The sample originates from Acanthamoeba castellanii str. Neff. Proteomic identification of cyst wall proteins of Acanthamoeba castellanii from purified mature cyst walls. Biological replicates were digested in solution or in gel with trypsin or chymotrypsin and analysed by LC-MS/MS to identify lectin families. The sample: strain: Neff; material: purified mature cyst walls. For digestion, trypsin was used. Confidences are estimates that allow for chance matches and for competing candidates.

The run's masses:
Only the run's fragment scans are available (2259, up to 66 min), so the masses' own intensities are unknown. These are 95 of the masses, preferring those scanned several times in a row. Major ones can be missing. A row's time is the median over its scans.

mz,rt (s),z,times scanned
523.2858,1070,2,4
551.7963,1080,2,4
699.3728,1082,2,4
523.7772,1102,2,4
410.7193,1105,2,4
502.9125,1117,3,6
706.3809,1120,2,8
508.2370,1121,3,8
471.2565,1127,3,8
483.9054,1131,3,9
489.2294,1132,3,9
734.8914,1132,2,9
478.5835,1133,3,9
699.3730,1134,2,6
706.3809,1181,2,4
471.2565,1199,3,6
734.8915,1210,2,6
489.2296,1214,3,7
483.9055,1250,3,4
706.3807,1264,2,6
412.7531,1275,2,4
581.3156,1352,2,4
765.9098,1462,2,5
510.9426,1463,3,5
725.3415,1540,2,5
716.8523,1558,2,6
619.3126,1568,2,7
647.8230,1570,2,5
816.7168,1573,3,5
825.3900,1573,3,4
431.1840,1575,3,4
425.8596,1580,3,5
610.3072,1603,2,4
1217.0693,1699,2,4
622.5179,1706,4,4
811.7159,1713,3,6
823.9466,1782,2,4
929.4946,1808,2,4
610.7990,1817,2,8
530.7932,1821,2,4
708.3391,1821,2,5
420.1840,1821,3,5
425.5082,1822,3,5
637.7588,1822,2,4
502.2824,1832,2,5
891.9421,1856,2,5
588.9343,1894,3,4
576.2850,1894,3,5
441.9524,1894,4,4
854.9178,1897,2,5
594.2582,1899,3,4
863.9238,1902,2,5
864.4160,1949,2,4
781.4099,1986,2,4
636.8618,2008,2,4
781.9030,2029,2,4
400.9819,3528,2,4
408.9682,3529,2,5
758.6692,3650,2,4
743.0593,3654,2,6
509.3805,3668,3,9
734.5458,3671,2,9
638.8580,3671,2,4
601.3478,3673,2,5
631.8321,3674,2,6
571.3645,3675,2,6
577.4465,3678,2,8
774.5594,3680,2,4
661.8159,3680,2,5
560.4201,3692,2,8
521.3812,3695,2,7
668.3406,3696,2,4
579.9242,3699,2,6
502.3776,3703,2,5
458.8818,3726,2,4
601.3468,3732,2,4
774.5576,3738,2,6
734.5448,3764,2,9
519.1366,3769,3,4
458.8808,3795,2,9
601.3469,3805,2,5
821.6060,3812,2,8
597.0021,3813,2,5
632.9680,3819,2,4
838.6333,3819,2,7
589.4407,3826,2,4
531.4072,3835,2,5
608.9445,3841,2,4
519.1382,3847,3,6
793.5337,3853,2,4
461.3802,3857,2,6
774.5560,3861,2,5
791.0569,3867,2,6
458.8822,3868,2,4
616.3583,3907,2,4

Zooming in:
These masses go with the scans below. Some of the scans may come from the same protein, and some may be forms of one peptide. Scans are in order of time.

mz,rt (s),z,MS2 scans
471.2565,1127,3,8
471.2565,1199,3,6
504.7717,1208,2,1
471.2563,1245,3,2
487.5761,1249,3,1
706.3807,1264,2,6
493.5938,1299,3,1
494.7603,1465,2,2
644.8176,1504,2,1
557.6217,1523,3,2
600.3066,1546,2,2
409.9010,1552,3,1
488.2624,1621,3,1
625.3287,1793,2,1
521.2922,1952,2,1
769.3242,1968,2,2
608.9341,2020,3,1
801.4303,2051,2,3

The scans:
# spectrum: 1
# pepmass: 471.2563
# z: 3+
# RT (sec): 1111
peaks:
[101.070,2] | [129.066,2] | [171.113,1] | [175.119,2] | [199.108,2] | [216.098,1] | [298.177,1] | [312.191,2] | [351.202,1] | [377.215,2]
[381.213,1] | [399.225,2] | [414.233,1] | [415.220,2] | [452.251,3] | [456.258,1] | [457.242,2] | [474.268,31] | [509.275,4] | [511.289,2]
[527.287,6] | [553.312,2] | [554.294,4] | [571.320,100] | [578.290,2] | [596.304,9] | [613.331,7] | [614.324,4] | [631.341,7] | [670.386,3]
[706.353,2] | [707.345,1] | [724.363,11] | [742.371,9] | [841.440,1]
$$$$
Annotated peaks: 175.119 -> y1+ +R, 377.215 -> y3+ +TT, 474.268 -> y4+ +P, 571.320 -> y5+ +P, 670.386 -> y6+ +V, 199.108 -> b2+ +TP, 312.191 -> b3+ +L, 399.225 -> b4+ +S, 527.287 -> b6+ +AG, 742.371 -> b8+ +SQ, 841.440 -> b9+ +V, 456.258 -> y4-H2O+, 457.242 -> y4-NH3+, 553.312 -> y5-H2O+, 554.294 -> y5-NH3+, 381.213 -> b4-H2O+, 452.251 -> b5-H2O+, 509.275 -> b6-H2O+, 596.304 -> b7-H2O+, 724.363 -> b8-H2O+, 171.113 -> a2+, 129.066 -> int AG, 216.098 -> int SQ, 298.177 -> int PLS, 101.070 -> imm. Q
Peptide: TPLSAGSQVPPTTR
Assignment confidence: near certain, 99%
Protein: Carbohydrate binding domain cbm49 protein (ACA1_245650, L8GK98)

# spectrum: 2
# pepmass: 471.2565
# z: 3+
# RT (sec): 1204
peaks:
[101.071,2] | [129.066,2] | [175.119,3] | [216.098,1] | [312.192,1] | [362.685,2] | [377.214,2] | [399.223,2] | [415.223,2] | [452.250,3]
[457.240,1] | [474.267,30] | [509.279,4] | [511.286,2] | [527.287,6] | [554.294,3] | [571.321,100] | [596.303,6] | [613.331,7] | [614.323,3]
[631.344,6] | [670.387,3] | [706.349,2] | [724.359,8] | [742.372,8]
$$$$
Same precursor as scan 1, but 2 min later. Recurring here: that scan's b4+, b6+, b8+, y1+, y3+, y4+, y5+ and y6+.
Annotated peaks: 175.119 -> y1+ +R, 377.214 -> y3+ +TT, 474.267 -> y4+ +P, 571.321 -> y5+ +P, 670.387 -> y6+ +V, 312.192 -> b3+ +TPL, 399.223 -> b4+ +S, 527.287 -> b6+ +AG, 614.323 -> b7+ +S, 742.372 -> b8+ +Q, 457.240 -> y4-NH3+, 554.294 -> y5-NH3+, 452.250 -> b5-H2O+, 509.279 -> b6-H2O+, 596.303 -> b7-H2O+, 724.359 -> b8-H2O+, 129.066 -> int AG, 216.098 -> int SQ, 101.071 -> imm. Q
Peptide: TPLSAGSQVPPTTR
Assignment confidence: near certain, 99%
Protein: Carbohydrate binding domain cbm49 protein (ACA1_245650, L8GK98)

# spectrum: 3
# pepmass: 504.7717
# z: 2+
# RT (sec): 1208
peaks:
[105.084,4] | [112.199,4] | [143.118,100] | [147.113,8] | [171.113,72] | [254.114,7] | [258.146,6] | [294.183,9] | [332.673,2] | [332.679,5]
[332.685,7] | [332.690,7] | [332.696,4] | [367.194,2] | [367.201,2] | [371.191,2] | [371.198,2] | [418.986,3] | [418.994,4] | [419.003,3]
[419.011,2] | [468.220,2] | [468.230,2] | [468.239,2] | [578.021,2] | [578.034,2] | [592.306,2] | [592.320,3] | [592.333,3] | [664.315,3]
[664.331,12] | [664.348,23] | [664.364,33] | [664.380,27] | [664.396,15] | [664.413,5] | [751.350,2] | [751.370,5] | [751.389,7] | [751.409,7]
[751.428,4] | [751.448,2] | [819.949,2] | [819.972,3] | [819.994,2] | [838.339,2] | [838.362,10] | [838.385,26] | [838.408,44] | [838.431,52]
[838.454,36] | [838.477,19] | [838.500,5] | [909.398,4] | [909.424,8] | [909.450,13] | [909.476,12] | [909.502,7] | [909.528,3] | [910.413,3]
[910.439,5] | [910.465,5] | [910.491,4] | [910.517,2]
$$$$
Annotated peaks: 147.113 -> y1+ +K, 294.183 -> y2+ +F, 664.364 -> y6+, 332.685 -> y6++, 751.389 -> y7+ +S, 838.431 -> y8+ +S, 909.476 -> y9+ +A, 171.113 -> b2+ +VA, 258.146 -> b3+ +S, 367.201 -> y7-H2O++, 143.118 -> a2+, 371.191 -> int PSSV
Peptide: VASSPSSVFK
Assignment confidence: likely, 75%
Protein: TIGR03118 family protein (ACA1_208490, L8H0S6), if the peptide is right

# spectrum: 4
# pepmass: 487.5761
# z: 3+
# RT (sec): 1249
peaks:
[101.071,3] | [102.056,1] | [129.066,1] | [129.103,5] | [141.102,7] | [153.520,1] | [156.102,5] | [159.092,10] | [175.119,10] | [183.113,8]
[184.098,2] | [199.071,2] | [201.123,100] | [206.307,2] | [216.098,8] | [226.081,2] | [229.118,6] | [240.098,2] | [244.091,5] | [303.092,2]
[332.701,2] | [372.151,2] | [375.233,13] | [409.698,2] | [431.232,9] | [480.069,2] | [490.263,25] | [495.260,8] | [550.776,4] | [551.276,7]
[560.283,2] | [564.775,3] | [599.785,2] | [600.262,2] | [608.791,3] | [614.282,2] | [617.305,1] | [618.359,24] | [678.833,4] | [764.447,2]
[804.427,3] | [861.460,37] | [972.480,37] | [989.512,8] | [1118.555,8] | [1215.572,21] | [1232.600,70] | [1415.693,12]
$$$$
Annotated peaks: 175.119 -> y1+ +R, 375.233 -> y3+ +TV, 490.263 -> y4+ +D, 618.359 -> y5+ +K, 804.427 -> y6+ +W, 861.460 -> y7+ +G, 431.232 -> y7++, 989.512 -> y8+ +Q, 495.260 -> y8++, 1118.555 -> y9+ +E, 1232.600 -> y10+ +N, 229.118 -> b2+ +DL, 600.262 -> b5+ +NEQ, 972.480 -> y8-NH3+, 550.776 -> y9-H2O++, 551.276 -> y9-NH3++, 1215.572 -> y10-NH3+, 201.123 -> a2+, 216.098 -> int NE-CO, 226.081 -> int NE-H2O, 244.091 -> int NE, 372.151 -> int NEQ, 101.071 -> imm. Q, 102.056 -> imm. E, 159.092 -> imm. W
Peptide: DLNEQGWKDTVR
Assignment confidence: near certain, 99%
Protein: Twinarginine translocation pathway protein, putative (ACA1_068450, L8HFQ2)

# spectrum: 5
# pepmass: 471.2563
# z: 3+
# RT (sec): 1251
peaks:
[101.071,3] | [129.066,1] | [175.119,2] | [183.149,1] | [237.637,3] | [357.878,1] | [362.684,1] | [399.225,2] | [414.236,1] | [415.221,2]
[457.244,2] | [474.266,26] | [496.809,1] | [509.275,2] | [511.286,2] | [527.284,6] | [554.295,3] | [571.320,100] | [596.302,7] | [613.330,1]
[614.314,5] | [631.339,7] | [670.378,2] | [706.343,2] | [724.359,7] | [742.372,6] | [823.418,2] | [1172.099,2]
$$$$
Same precursor as scan 1, but 2 min later. Shared peaks include that scan's b4+, b6+, b8+, y1+, y4+ and y5+.
Annotated peaks: 175.119 -> y1+ +R, 474.266 -> y4+ +PTT, 237.637 -> y4++, 571.320 -> y5+ +P, 399.225 -> b4+, 527.284 -> b6+ +AG, 614.314 -> b7+ +S, 742.372 -> b8+ +Q, 457.244 -> y4-NH3+, 554.295 -> y5-NH3+, 509.275 -> b6-H2O+, 596.302 -> b7-H2O+, 724.359 -> b8-H2O+, 129.066 -> int AG, 101.071 -> imm. Q
Peptide: TPLSAGSQVPPTTR
Assignment confidence: near certain, 98%
Protein: Carbohydrate binding domain cbm49 protein (ACA1_245650, L8GK98)

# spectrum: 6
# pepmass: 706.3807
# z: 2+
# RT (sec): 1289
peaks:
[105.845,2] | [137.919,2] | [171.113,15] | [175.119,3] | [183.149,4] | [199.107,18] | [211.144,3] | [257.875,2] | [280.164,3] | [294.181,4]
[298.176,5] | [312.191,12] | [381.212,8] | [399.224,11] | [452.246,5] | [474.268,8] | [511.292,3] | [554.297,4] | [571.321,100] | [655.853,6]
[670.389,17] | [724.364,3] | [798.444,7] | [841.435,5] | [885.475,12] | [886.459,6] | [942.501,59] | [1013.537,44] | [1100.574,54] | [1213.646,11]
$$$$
The same neutral mass as scan 1, at another charge, but 3 min later. The peaks in common include scan 1's b2+, b3+, b4+, b9+, y1+, y4+, y5+ and y6+.
Annotated peaks: 175.119 -> y1+ +R, 474.268 -> y4+ +PTT, 571.321 -> y5+ +P, 670.389 -> y6+ +V, 798.444 -> y7+ +Q, 885.475 -> y8+ +S, 942.501 -> y9+ +G, 1013.537 -> y10+ +A, 1100.574 -> y11+ +S, 1213.646 -> y12+ +L, 655.853 -> y13++ +P, 199.107 -> b2+ +TP, 312.191 -> b3+ +L, 399.224 -> b4+ +S, 841.435 -> b9+, 554.297 -> y5-NH3+, 294.181 -> b3-H2O+, 381.212 -> b4-H2O+, 452.246 -> b5-H2O+, 724.364 -> b8-H2O+, 171.113 -> a2+, 183.149 -> int PL-CO, 211.144 -> int PL, 280.164 -> int PLS-H2O, 298.176 -> int PLS
Peptide: TPLSAGSQVPPTTR
Assignment confidence: near certain, 99%
Protein: Carbohydrate binding domain cbm49 protein (ACA1_245650, L8GK98)

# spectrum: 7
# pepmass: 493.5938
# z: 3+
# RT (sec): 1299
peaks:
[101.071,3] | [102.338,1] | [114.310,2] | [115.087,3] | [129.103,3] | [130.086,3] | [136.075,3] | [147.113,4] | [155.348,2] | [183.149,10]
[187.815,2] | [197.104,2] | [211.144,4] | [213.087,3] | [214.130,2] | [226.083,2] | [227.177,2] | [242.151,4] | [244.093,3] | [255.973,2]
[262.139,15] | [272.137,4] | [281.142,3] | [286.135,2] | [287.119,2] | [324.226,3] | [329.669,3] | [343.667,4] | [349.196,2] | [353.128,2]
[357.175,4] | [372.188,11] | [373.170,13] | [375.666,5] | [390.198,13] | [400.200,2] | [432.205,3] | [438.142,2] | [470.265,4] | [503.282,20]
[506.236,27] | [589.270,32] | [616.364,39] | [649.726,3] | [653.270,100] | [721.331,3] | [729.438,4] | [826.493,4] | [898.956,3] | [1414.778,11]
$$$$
Annotated peaks: 147.113 -> y1+ +K, 262.139 -> y2+ +D, 390.198 -> y3+ +Q, 503.282 -> y4+ +I, 616.364 -> y5+ +I, 826.493 -> y7+ +PL, 214.130 -> b2+ +GR, 506.236 -> b4+ +YE, 653.270 -> b5+ +M(ox), 375.666 -> b6++ +P, 432.205 -> b7++ +L, 129.103 -> y1-H2O+, 130.086 -> y1-NH3+, 372.188 -> y3-H2O+, 373.170 -> y3-NH3+, 197.104 -> b2-NH3+, 589.270 -> b5-CH4SO+, 349.196 -> a3+, 183.149 -> int PL-CO, 211.144 -> int PL, 227.177 -> int LI, 242.151 -> int IQ, 244.093 -> int QD, 324.226 -> int PLI, 357.175 -> int IQD, 101.071 -> imm. Q, 136.075 -> imm. Y
Peptide: GRYEM(ox)PLIIQDK
Assignment confidence: near certain, 99%
Protein: Twinarginine translocation pathway protein, putative (ACA1_068450, L8HFQ2)

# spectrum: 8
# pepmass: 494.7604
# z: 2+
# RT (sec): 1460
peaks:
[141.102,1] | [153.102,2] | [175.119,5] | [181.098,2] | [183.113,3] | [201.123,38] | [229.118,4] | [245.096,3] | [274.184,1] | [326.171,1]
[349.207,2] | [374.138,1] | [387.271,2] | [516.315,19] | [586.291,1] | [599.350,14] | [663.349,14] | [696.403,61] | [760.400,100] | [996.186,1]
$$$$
Annotated peaks: 175.119 -> y1+ +R, 274.184 -> y2+ +V, 387.271 -> y3+ +L, 516.315 -> y4+ +E, 663.349 -> y5+ +M(ox), 760.400 -> y6+ +P, 229.118 -> b2+ +DL, 326.171 -> b3+ +P, 599.350 -> y5-CH4SO+, 696.403 -> y6-CH4SO+, 201.123 -> a2+, 245.096 -> int PM(ox), 374.138 -> int PM(ox)E, 586.291 -> int PM(ox)ELV
Peptide: DLPM(ox)ELVR
Assignment confidence: very likely, 95%
Protein: Twinarginine translocation pathway protein, putative (ACA1_068450, L8HFQ2)

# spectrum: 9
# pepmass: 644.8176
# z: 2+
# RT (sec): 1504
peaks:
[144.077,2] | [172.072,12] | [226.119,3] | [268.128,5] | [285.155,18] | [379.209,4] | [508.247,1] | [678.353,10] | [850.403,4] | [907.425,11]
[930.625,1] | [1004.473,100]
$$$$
Annotated peaks: 379.209 -> y3+ +GFR, 508.247 -> y4+ +E, 678.353 -> y6+ +AV, 850.403 -> y8+ +GD, 907.425 -> y9+ +G, 1004.473 -> y10+ +P, 172.072 -> b2+ +NG, 285.155 -> b3+ +L, 268.128 -> b3-NH3+, 144.077 -> a2+
Peptide: NGLPGGDAVEGFR
Assignment confidence: near certain, 99%
Protein: Twinarginine translocation pathway protein, putative (ACA1_068450, L8HFQ2)

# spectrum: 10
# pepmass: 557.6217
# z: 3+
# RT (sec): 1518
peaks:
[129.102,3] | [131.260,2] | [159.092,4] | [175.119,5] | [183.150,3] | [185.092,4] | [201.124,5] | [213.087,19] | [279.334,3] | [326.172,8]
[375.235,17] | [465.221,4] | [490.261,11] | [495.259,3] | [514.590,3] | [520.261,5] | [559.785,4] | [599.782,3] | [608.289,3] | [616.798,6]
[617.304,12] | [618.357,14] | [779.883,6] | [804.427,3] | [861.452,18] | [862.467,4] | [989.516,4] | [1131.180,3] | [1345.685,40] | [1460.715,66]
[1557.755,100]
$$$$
Against scan 4, the neutral mass is about 210.14 Da heavier. The peaks in common include that scan's y1+, y3+, y4+, y5+, y6+, y7+, y8+ and y8++.
Annotated peaks: 175.119 -> y1+ +R, 375.235 -> y3+ +TV, 490.261 -> y4+ +D, 618.357 -> y5+ +K, 804.427 -> y6+ +W, 861.452 -> y7+ +G, 989.516 -> y8+ +Q, 495.259 -> y8++, 559.785 -> y9++ +E, 616.798 -> y10++ +N, 1345.685 -> y11+ +L, 1460.715 -> y12+ +D, 1557.755 -> y13+ +P, 326.172 -> b3+ +LPD, 608.289 -> y10-NH3++, 183.150 -> a2+, 185.092 -> int PD-CO, 201.124 -> int TV, 213.087 -> int PD, 159.092 -> imm. W
Peptide: LPDLNEQGWKDTVR
Assignment confidence: near certain, 99%
Protein: Twinarginine translocation pathway protein, putative (ACA1_068450, L8HFQ2)

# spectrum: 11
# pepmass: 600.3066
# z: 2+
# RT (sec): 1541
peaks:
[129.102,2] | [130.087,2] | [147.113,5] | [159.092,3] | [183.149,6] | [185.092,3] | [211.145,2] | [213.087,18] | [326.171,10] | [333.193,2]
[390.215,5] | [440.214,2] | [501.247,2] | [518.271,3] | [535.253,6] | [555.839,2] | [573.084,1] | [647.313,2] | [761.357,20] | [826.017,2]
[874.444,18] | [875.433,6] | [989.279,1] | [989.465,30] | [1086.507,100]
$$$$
Compared with scan 10, the neutral mass is about 471.24 Da lighter. Shared peaks include scan 10's b3+. Moved by the same mass: that scan's y5+ to 147.113 (y1+ here), y7+ to 390.215 (y3+ here), y8+ to 518.271 (y4+ here), y11+ to 874.444 (y7+ here), y12+ to 989.465 (y8+ here).
Annotated peaks: 147.113 -> y1+ +K, 333.193 -> y2+ +W, 390.215 -> y3+ +G, 518.271 -> y4+ +Q, 647.313 -> y5+ +E, 761.357 -> y6+ +N, 874.444 -> y7+ +L, 989.465 -> y8+ +D, 1086.507 -> y9+ +P, 211.145 -> b2+ +LP, 326.171 -> b3+ +D, 129.102 -> y1-H2O+, 130.087 -> y1-NH3+, 501.247 -> y4-NH3+, 535.253 -> y9-NH3++, 183.149 -> a2+, 185.092 -> int PD-CO, 213.087 -> int PD, 440.214 -> int PDLN, 159.092 -> imm. W
Peptide: LPDLNEQGWK
Assignment confidence: near certain, 99%
Protein: Twinarginine translocation pathway protein, putative (ACA1_068450, L8HFQ2)

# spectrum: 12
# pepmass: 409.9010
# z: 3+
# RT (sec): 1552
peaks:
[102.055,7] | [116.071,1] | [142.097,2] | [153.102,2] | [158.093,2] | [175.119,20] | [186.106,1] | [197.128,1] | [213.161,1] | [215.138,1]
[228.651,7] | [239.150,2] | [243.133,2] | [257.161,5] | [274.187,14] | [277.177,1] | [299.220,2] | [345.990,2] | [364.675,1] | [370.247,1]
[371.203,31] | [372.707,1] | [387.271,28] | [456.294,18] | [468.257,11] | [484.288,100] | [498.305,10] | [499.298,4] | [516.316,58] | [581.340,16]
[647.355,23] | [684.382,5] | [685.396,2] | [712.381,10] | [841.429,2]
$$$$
Compared with scan 8, this peptide measures about 239.17 Da heavier. Recurring here: scan 8's y1+, y2+, y3+ and y4+.
Annotated peaks: 175.119 -> y1+ +R, 274.187 -> y2+ +V, 387.271 -> y3+ +L, 516.316 -> y4+ +E, 647.355 -> y5+ +M, 372.707 -> y6++ +P, 371.203 -> b3+ +VRD, 186.106 -> b3++, 484.288 -> b4+ +L, 581.340 -> b5+ +P, 712.381 -> b6+ +M, 841.429 -> b7+ +E, 158.093 -> y1-NH3+, 257.161 -> y2-NH3+, 370.247 -> y3-NH3+, 498.305 -> y4-H2O+, 239.150 -> b2-NH3+, 456.294 -> a4+, 684.382 -> a6+, 213.161 -> int LV, 215.138 -> int EL-CO, 243.133 -> int EL, 102.055 -> imm. E
Peptide: VRDLPMELVR
Assignment confidence: near certain, 98%
Protein: Twinarginine translocation pathway protein, putative (ACA1_068450, L8HFQ2)

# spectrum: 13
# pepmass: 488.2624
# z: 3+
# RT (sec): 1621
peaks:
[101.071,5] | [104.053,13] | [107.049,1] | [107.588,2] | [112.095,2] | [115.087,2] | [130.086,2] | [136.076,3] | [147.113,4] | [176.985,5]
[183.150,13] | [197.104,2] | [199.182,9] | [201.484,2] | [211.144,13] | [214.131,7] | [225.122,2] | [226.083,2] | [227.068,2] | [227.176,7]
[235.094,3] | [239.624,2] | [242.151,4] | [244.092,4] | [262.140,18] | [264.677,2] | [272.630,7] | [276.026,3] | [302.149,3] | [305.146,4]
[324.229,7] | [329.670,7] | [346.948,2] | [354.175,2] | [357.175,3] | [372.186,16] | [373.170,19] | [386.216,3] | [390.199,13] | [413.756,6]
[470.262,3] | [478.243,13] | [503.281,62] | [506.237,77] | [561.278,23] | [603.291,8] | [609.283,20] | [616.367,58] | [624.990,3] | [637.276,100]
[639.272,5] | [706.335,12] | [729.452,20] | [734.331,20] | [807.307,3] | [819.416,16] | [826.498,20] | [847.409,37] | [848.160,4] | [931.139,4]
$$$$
Against scan 7, the neutral mass is about 15.99 Da lighter. Recurring here: that scan's b2+, b4+, y1+, y2+, y3+, y4+, y5+ and y7+. Shifted by that mass: that scan's b5+ to 637.276.
Annotated peaks: 147.113 -> y1+ +K, 262.140 -> y2+ +D, 390.199 -> y3+ +Q, 503.281 -> y4+ +I, 616.367 -> y5+ +I, 729.452 -> y6+ +L, 826.498 -> y7+ +P, 413.756 -> y7++, 214.131 -> b2+ +GR, 506.237 -> b4+ +YE, 637.276 -> b5+ +M, 734.331 -> b6+ +P, 847.409 -> b7+ +L, 130.086 -> y1-NH3+, 372.186 -> y3-H2O+, 373.170 -> y3-NH3+, 197.104 -> b2-NH3+, 478.243 -> a4+, 609.283 -> a5+, 706.335 -> a6+, 819.416 -> a7+, 183.150 -> int PL-CO, 199.182 -> int LI-CO, 211.144 -> int PL, 227.176 -> int LI, 242.151 -> int IQ, 244.092 -> int QD, 324.229 -> int PLI, 357.175 -> int IQD, 470.262 -> int IIQD, 101.071 -> imm. Q, 104.053 -> imm. M, 136.076 -> imm. Y
Peptide: GRYEMPLIIQDK
Assignment confidence: near certain, 99%
Protein: Twinarginine translocation pathway protein, putative (ACA1_068450, L8HFQ2)

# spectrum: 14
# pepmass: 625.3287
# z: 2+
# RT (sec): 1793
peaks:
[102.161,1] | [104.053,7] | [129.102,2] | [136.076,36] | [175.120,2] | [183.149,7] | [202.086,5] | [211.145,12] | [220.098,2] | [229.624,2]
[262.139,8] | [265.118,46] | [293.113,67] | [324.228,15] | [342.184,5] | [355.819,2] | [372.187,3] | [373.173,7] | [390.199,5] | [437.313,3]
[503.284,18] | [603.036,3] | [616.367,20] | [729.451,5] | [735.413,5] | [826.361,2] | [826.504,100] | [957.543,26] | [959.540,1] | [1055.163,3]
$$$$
Relative to scan 13, the neutral mass is about 213.12 Da lighter. Recurring here: scan 13's y2+, y3+, y4+, y5+, y6+ and y7+. Moved by the same mass: that scan's b4+ to 293.113 (b2+ here).
Annotated peaks: 262.139 -> y2+ +DK, 390.199 -> y3+ +Q, 503.284 -> y4+ +I, 616.367 -> y5+ +I, 729.451 -> y6+ +L, 826.504 -> y7+ +P, 957.543 -> y8+ +M, 293.113 -> b2+ +YE, 129.102 -> y1-H2O+, 372.187 -> y3-H2O+, 373.173 -> y3-NH3+, 265.118 -> a2+, 183.149 -> int PL-CO, 211.145 -> int PL, 324.228 -> int PLI, 342.184 -> int MPL, 437.313 -> int PLII, 104.053 -> imm. M, 136.076 -> imm. Y
Peptide: YEMPLIIQDK
Assignment confidence: near certain, 99%
Protein: Twinarginine translocation pathway protein, putative (ACA1_068450, L8HFQ2)

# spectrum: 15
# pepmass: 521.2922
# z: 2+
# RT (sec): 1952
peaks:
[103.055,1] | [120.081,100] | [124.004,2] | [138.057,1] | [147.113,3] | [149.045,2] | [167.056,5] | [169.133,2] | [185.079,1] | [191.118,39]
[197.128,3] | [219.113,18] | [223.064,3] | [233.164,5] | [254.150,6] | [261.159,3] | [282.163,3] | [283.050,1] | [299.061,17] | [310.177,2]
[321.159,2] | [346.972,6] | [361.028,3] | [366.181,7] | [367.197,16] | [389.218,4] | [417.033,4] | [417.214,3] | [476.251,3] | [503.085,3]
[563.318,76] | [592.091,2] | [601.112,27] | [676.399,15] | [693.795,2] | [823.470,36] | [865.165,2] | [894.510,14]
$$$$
Annotated peaks: 147.113 -> y1+ +K, 310.177 -> y2+ +Y, 367.197 -> y3+ +G, 563.318 -> y5+ +PV, 282.163 -> y5++, 676.399 -> y6+ +L, 823.470 -> y7+ +F, 894.510 -> y8+ +A, 219.113 -> b2+ +FA, 366.181 -> b3+ +F, 191.118 -> a2+, 169.133 -> int PV-CO, 197.128 -> int PV, 233.164 -> int FL-CO, 254.150 -> int PVG, 261.159 -> int FL, 417.214 -> int PVGY, 120.081 -> imm. F
Peptide: FAFLPVGYK
Assignment confidence: very likely, 95%
Protein: Inner membrane component domain-containing protein (ACA1_289930, L8HJ72)

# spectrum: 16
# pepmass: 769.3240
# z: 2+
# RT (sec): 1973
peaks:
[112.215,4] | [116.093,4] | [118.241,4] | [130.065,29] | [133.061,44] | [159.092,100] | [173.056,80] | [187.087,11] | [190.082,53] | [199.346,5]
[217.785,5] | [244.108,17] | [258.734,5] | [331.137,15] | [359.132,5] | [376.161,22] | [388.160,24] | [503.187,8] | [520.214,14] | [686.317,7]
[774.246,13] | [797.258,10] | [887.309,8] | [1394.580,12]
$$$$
Annotated peaks: -
Peptide: not identified

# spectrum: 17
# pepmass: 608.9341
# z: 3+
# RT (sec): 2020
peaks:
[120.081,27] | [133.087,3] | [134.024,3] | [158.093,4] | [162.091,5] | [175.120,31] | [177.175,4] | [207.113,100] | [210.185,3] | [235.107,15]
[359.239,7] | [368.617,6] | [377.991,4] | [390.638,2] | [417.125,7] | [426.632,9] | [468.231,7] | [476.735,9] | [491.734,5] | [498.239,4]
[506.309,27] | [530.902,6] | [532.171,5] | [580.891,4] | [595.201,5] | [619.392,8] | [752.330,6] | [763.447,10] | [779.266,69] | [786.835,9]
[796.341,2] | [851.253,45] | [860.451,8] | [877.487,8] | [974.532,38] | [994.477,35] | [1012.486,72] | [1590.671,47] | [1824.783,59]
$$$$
Annotated peaks: -
Peptide: unassigned

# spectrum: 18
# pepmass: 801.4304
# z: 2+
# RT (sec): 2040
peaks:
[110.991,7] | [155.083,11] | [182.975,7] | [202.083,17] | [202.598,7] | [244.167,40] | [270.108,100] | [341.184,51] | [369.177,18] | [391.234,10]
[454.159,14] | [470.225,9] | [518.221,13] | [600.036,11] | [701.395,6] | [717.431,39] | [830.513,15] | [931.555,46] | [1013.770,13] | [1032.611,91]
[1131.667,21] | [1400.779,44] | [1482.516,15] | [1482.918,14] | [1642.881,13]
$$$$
Annotated peaks: 244.167 -> y2+ +PK, 391.234 -> y3+ +F, 717.431 -> y6+ +LVN, 830.513 -> y7+ +I, 931.555 -> y8+ +T, 1032.611 -> y9+ +T, 1131.667 -> y10+ +V, 1400.779 -> y13+ +PGD, 202.083 -> b2+ +SN, 454.159 -> b5-NH3+, 155.083 -> int PG, 270.108 -> int PGD, 369.177 -> int PGDV, 470.225 -> int PGDVT
Peptide: SNPGDVTTILVNFPK
Assignment confidence: near certain, 99%
Protein: Twinarginine translocation pathway protein, putative (ACA1_068450, L8HFQ2)

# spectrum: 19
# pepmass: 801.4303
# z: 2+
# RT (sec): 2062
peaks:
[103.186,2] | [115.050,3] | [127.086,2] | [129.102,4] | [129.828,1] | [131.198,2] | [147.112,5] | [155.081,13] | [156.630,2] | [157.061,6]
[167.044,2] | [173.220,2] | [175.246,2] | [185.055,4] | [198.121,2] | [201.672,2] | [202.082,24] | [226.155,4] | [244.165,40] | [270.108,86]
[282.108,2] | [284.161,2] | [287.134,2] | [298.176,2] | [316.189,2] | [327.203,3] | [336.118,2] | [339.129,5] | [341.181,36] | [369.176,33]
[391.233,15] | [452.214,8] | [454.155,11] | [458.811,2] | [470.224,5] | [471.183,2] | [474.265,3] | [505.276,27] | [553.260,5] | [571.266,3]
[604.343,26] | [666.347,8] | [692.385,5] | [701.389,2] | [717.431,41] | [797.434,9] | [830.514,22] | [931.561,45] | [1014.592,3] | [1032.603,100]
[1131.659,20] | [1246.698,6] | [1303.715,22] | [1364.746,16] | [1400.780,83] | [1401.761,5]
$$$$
Same precursor as scan 18 and at about the same time. Shared peaks include scan 18's y2+, y3+, y6+, y7+, y8+, y9+, y10+ and y13+.
Annotated peaks: 147.112 -> y1+ +K, 244.165 -> y2+ +P, 391.233 -> y3+ +F, 505.276 -> y4+ +N, 604.343 -> y5+ +V, 717.431 -> y6+ +L, 830.514 -> y7+ +I, 931.561 -> y8+ +T, 1032.603 -> y9+ +T, 1131.659 -> y10+ +V, 1246.698 -> y11+ +D, 1303.715 -> y12+ +G, 1400.780 -> y13+ +P, 202.082 -> b2+ +SN, 471.183 -> b5+ +PGD, 129.102 -> y1-H2O+, 226.155 -> y2-H2O+, 1014.592 -> y9-H2O+, 692.385 -> y13-NH3++, 185.055 -> b2-NH3+, 282.108 -> b3-NH3+, 339.129 -> b4-NH3+, 454.155 -> b5-NH3+, 127.086 -> int PG-CO, 155.081 -> int PG, 270.108 -> int PGD, 298.176 -> int TTI-H2O, 316.189 -> int TTI, 327.203 -> int LVN, 369.176 -> int PGDV, 470.224 -> int PGDVT
Peptide: SNPGDVTTILVNFPK
Assignment confidence: near certain, 99%
Protein: Twinarginine translocation pathway protein, putative (ACA1_068450, L8HFQ2)

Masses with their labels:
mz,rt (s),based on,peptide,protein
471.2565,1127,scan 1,TPLSAGSQVPPTTR,Carbohydrate binding domain cbm49 protein (L8GK98)
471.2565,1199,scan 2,TPLSAGSQVPPTTR,Carbohydrate binding domain cbm49 protein (L8GK98)
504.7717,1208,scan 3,VASSPSSVFK (uncertain),"TIGR03118 family protein (L8H0S6), if the peptide is right"
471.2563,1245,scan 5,TPLSAGSQVPPTTR,Carbohydrate binding domain cbm49 protein (L8GK98)
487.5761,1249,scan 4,DLNEQGWKDTVR,"Twinarginine translocation pathway protein, putative (L8HFQ2)"
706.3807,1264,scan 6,TPLSAGSQVPPTTR,Carbohydrate binding domain cbm49 protein (L8GK98)
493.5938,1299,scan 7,GRYEM(ox)PLIIQDK,"Twinarginine translocation pathway protein, putative (L8HFQ2)"
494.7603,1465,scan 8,DLPM(ox)ELVR,"Twinarginine translocation pathway protein, putative (L8HFQ2)"
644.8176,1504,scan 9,NGLPGGDAVEGFR,"Twinarginine translocation pathway protein, putative (L8HFQ2)"
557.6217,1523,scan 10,LPDLNEQGWKDTVR,"Twinarginine translocation pathway protein, putative (L8HFQ2)"
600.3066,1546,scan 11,LPDLNEQGWK,"Twinarginine translocation pathway protein, putative (L8HFQ2)"
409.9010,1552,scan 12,VRDLPMELVR,"Twinarginine translocation pathway protein, putative (L8HFQ2)"
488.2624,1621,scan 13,GRYEMPLIIQDK,"Twinarginine translocation pathway protein, putative (L8HFQ2)"
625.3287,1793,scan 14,YEMPLIIQDK,"Twinarginine translocation pathway protein, putative (L8HFQ2)"
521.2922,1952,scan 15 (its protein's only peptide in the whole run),FAFLPVGYK,Inner membrane component domain-containing protein (L8HJ72) (rests on one peptide)
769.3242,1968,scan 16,unassigned,-
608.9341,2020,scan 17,unassigned,-
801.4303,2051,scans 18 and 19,SNPGDVTTILVNFPK,"Twinarginine translocation pathway protein, putative (L8HFQ2)"

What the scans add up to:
- Scans 4, 7, 8, 9, 10, 11, 12, 13, 14, 18 and 19: 9 peptides of Twinarginine translocation pathway protein, putative (ACA1_068450, L8HFQ2). These scans cover residues 207-218, 333-345, 390-399 and 479-507 of its 588 residues.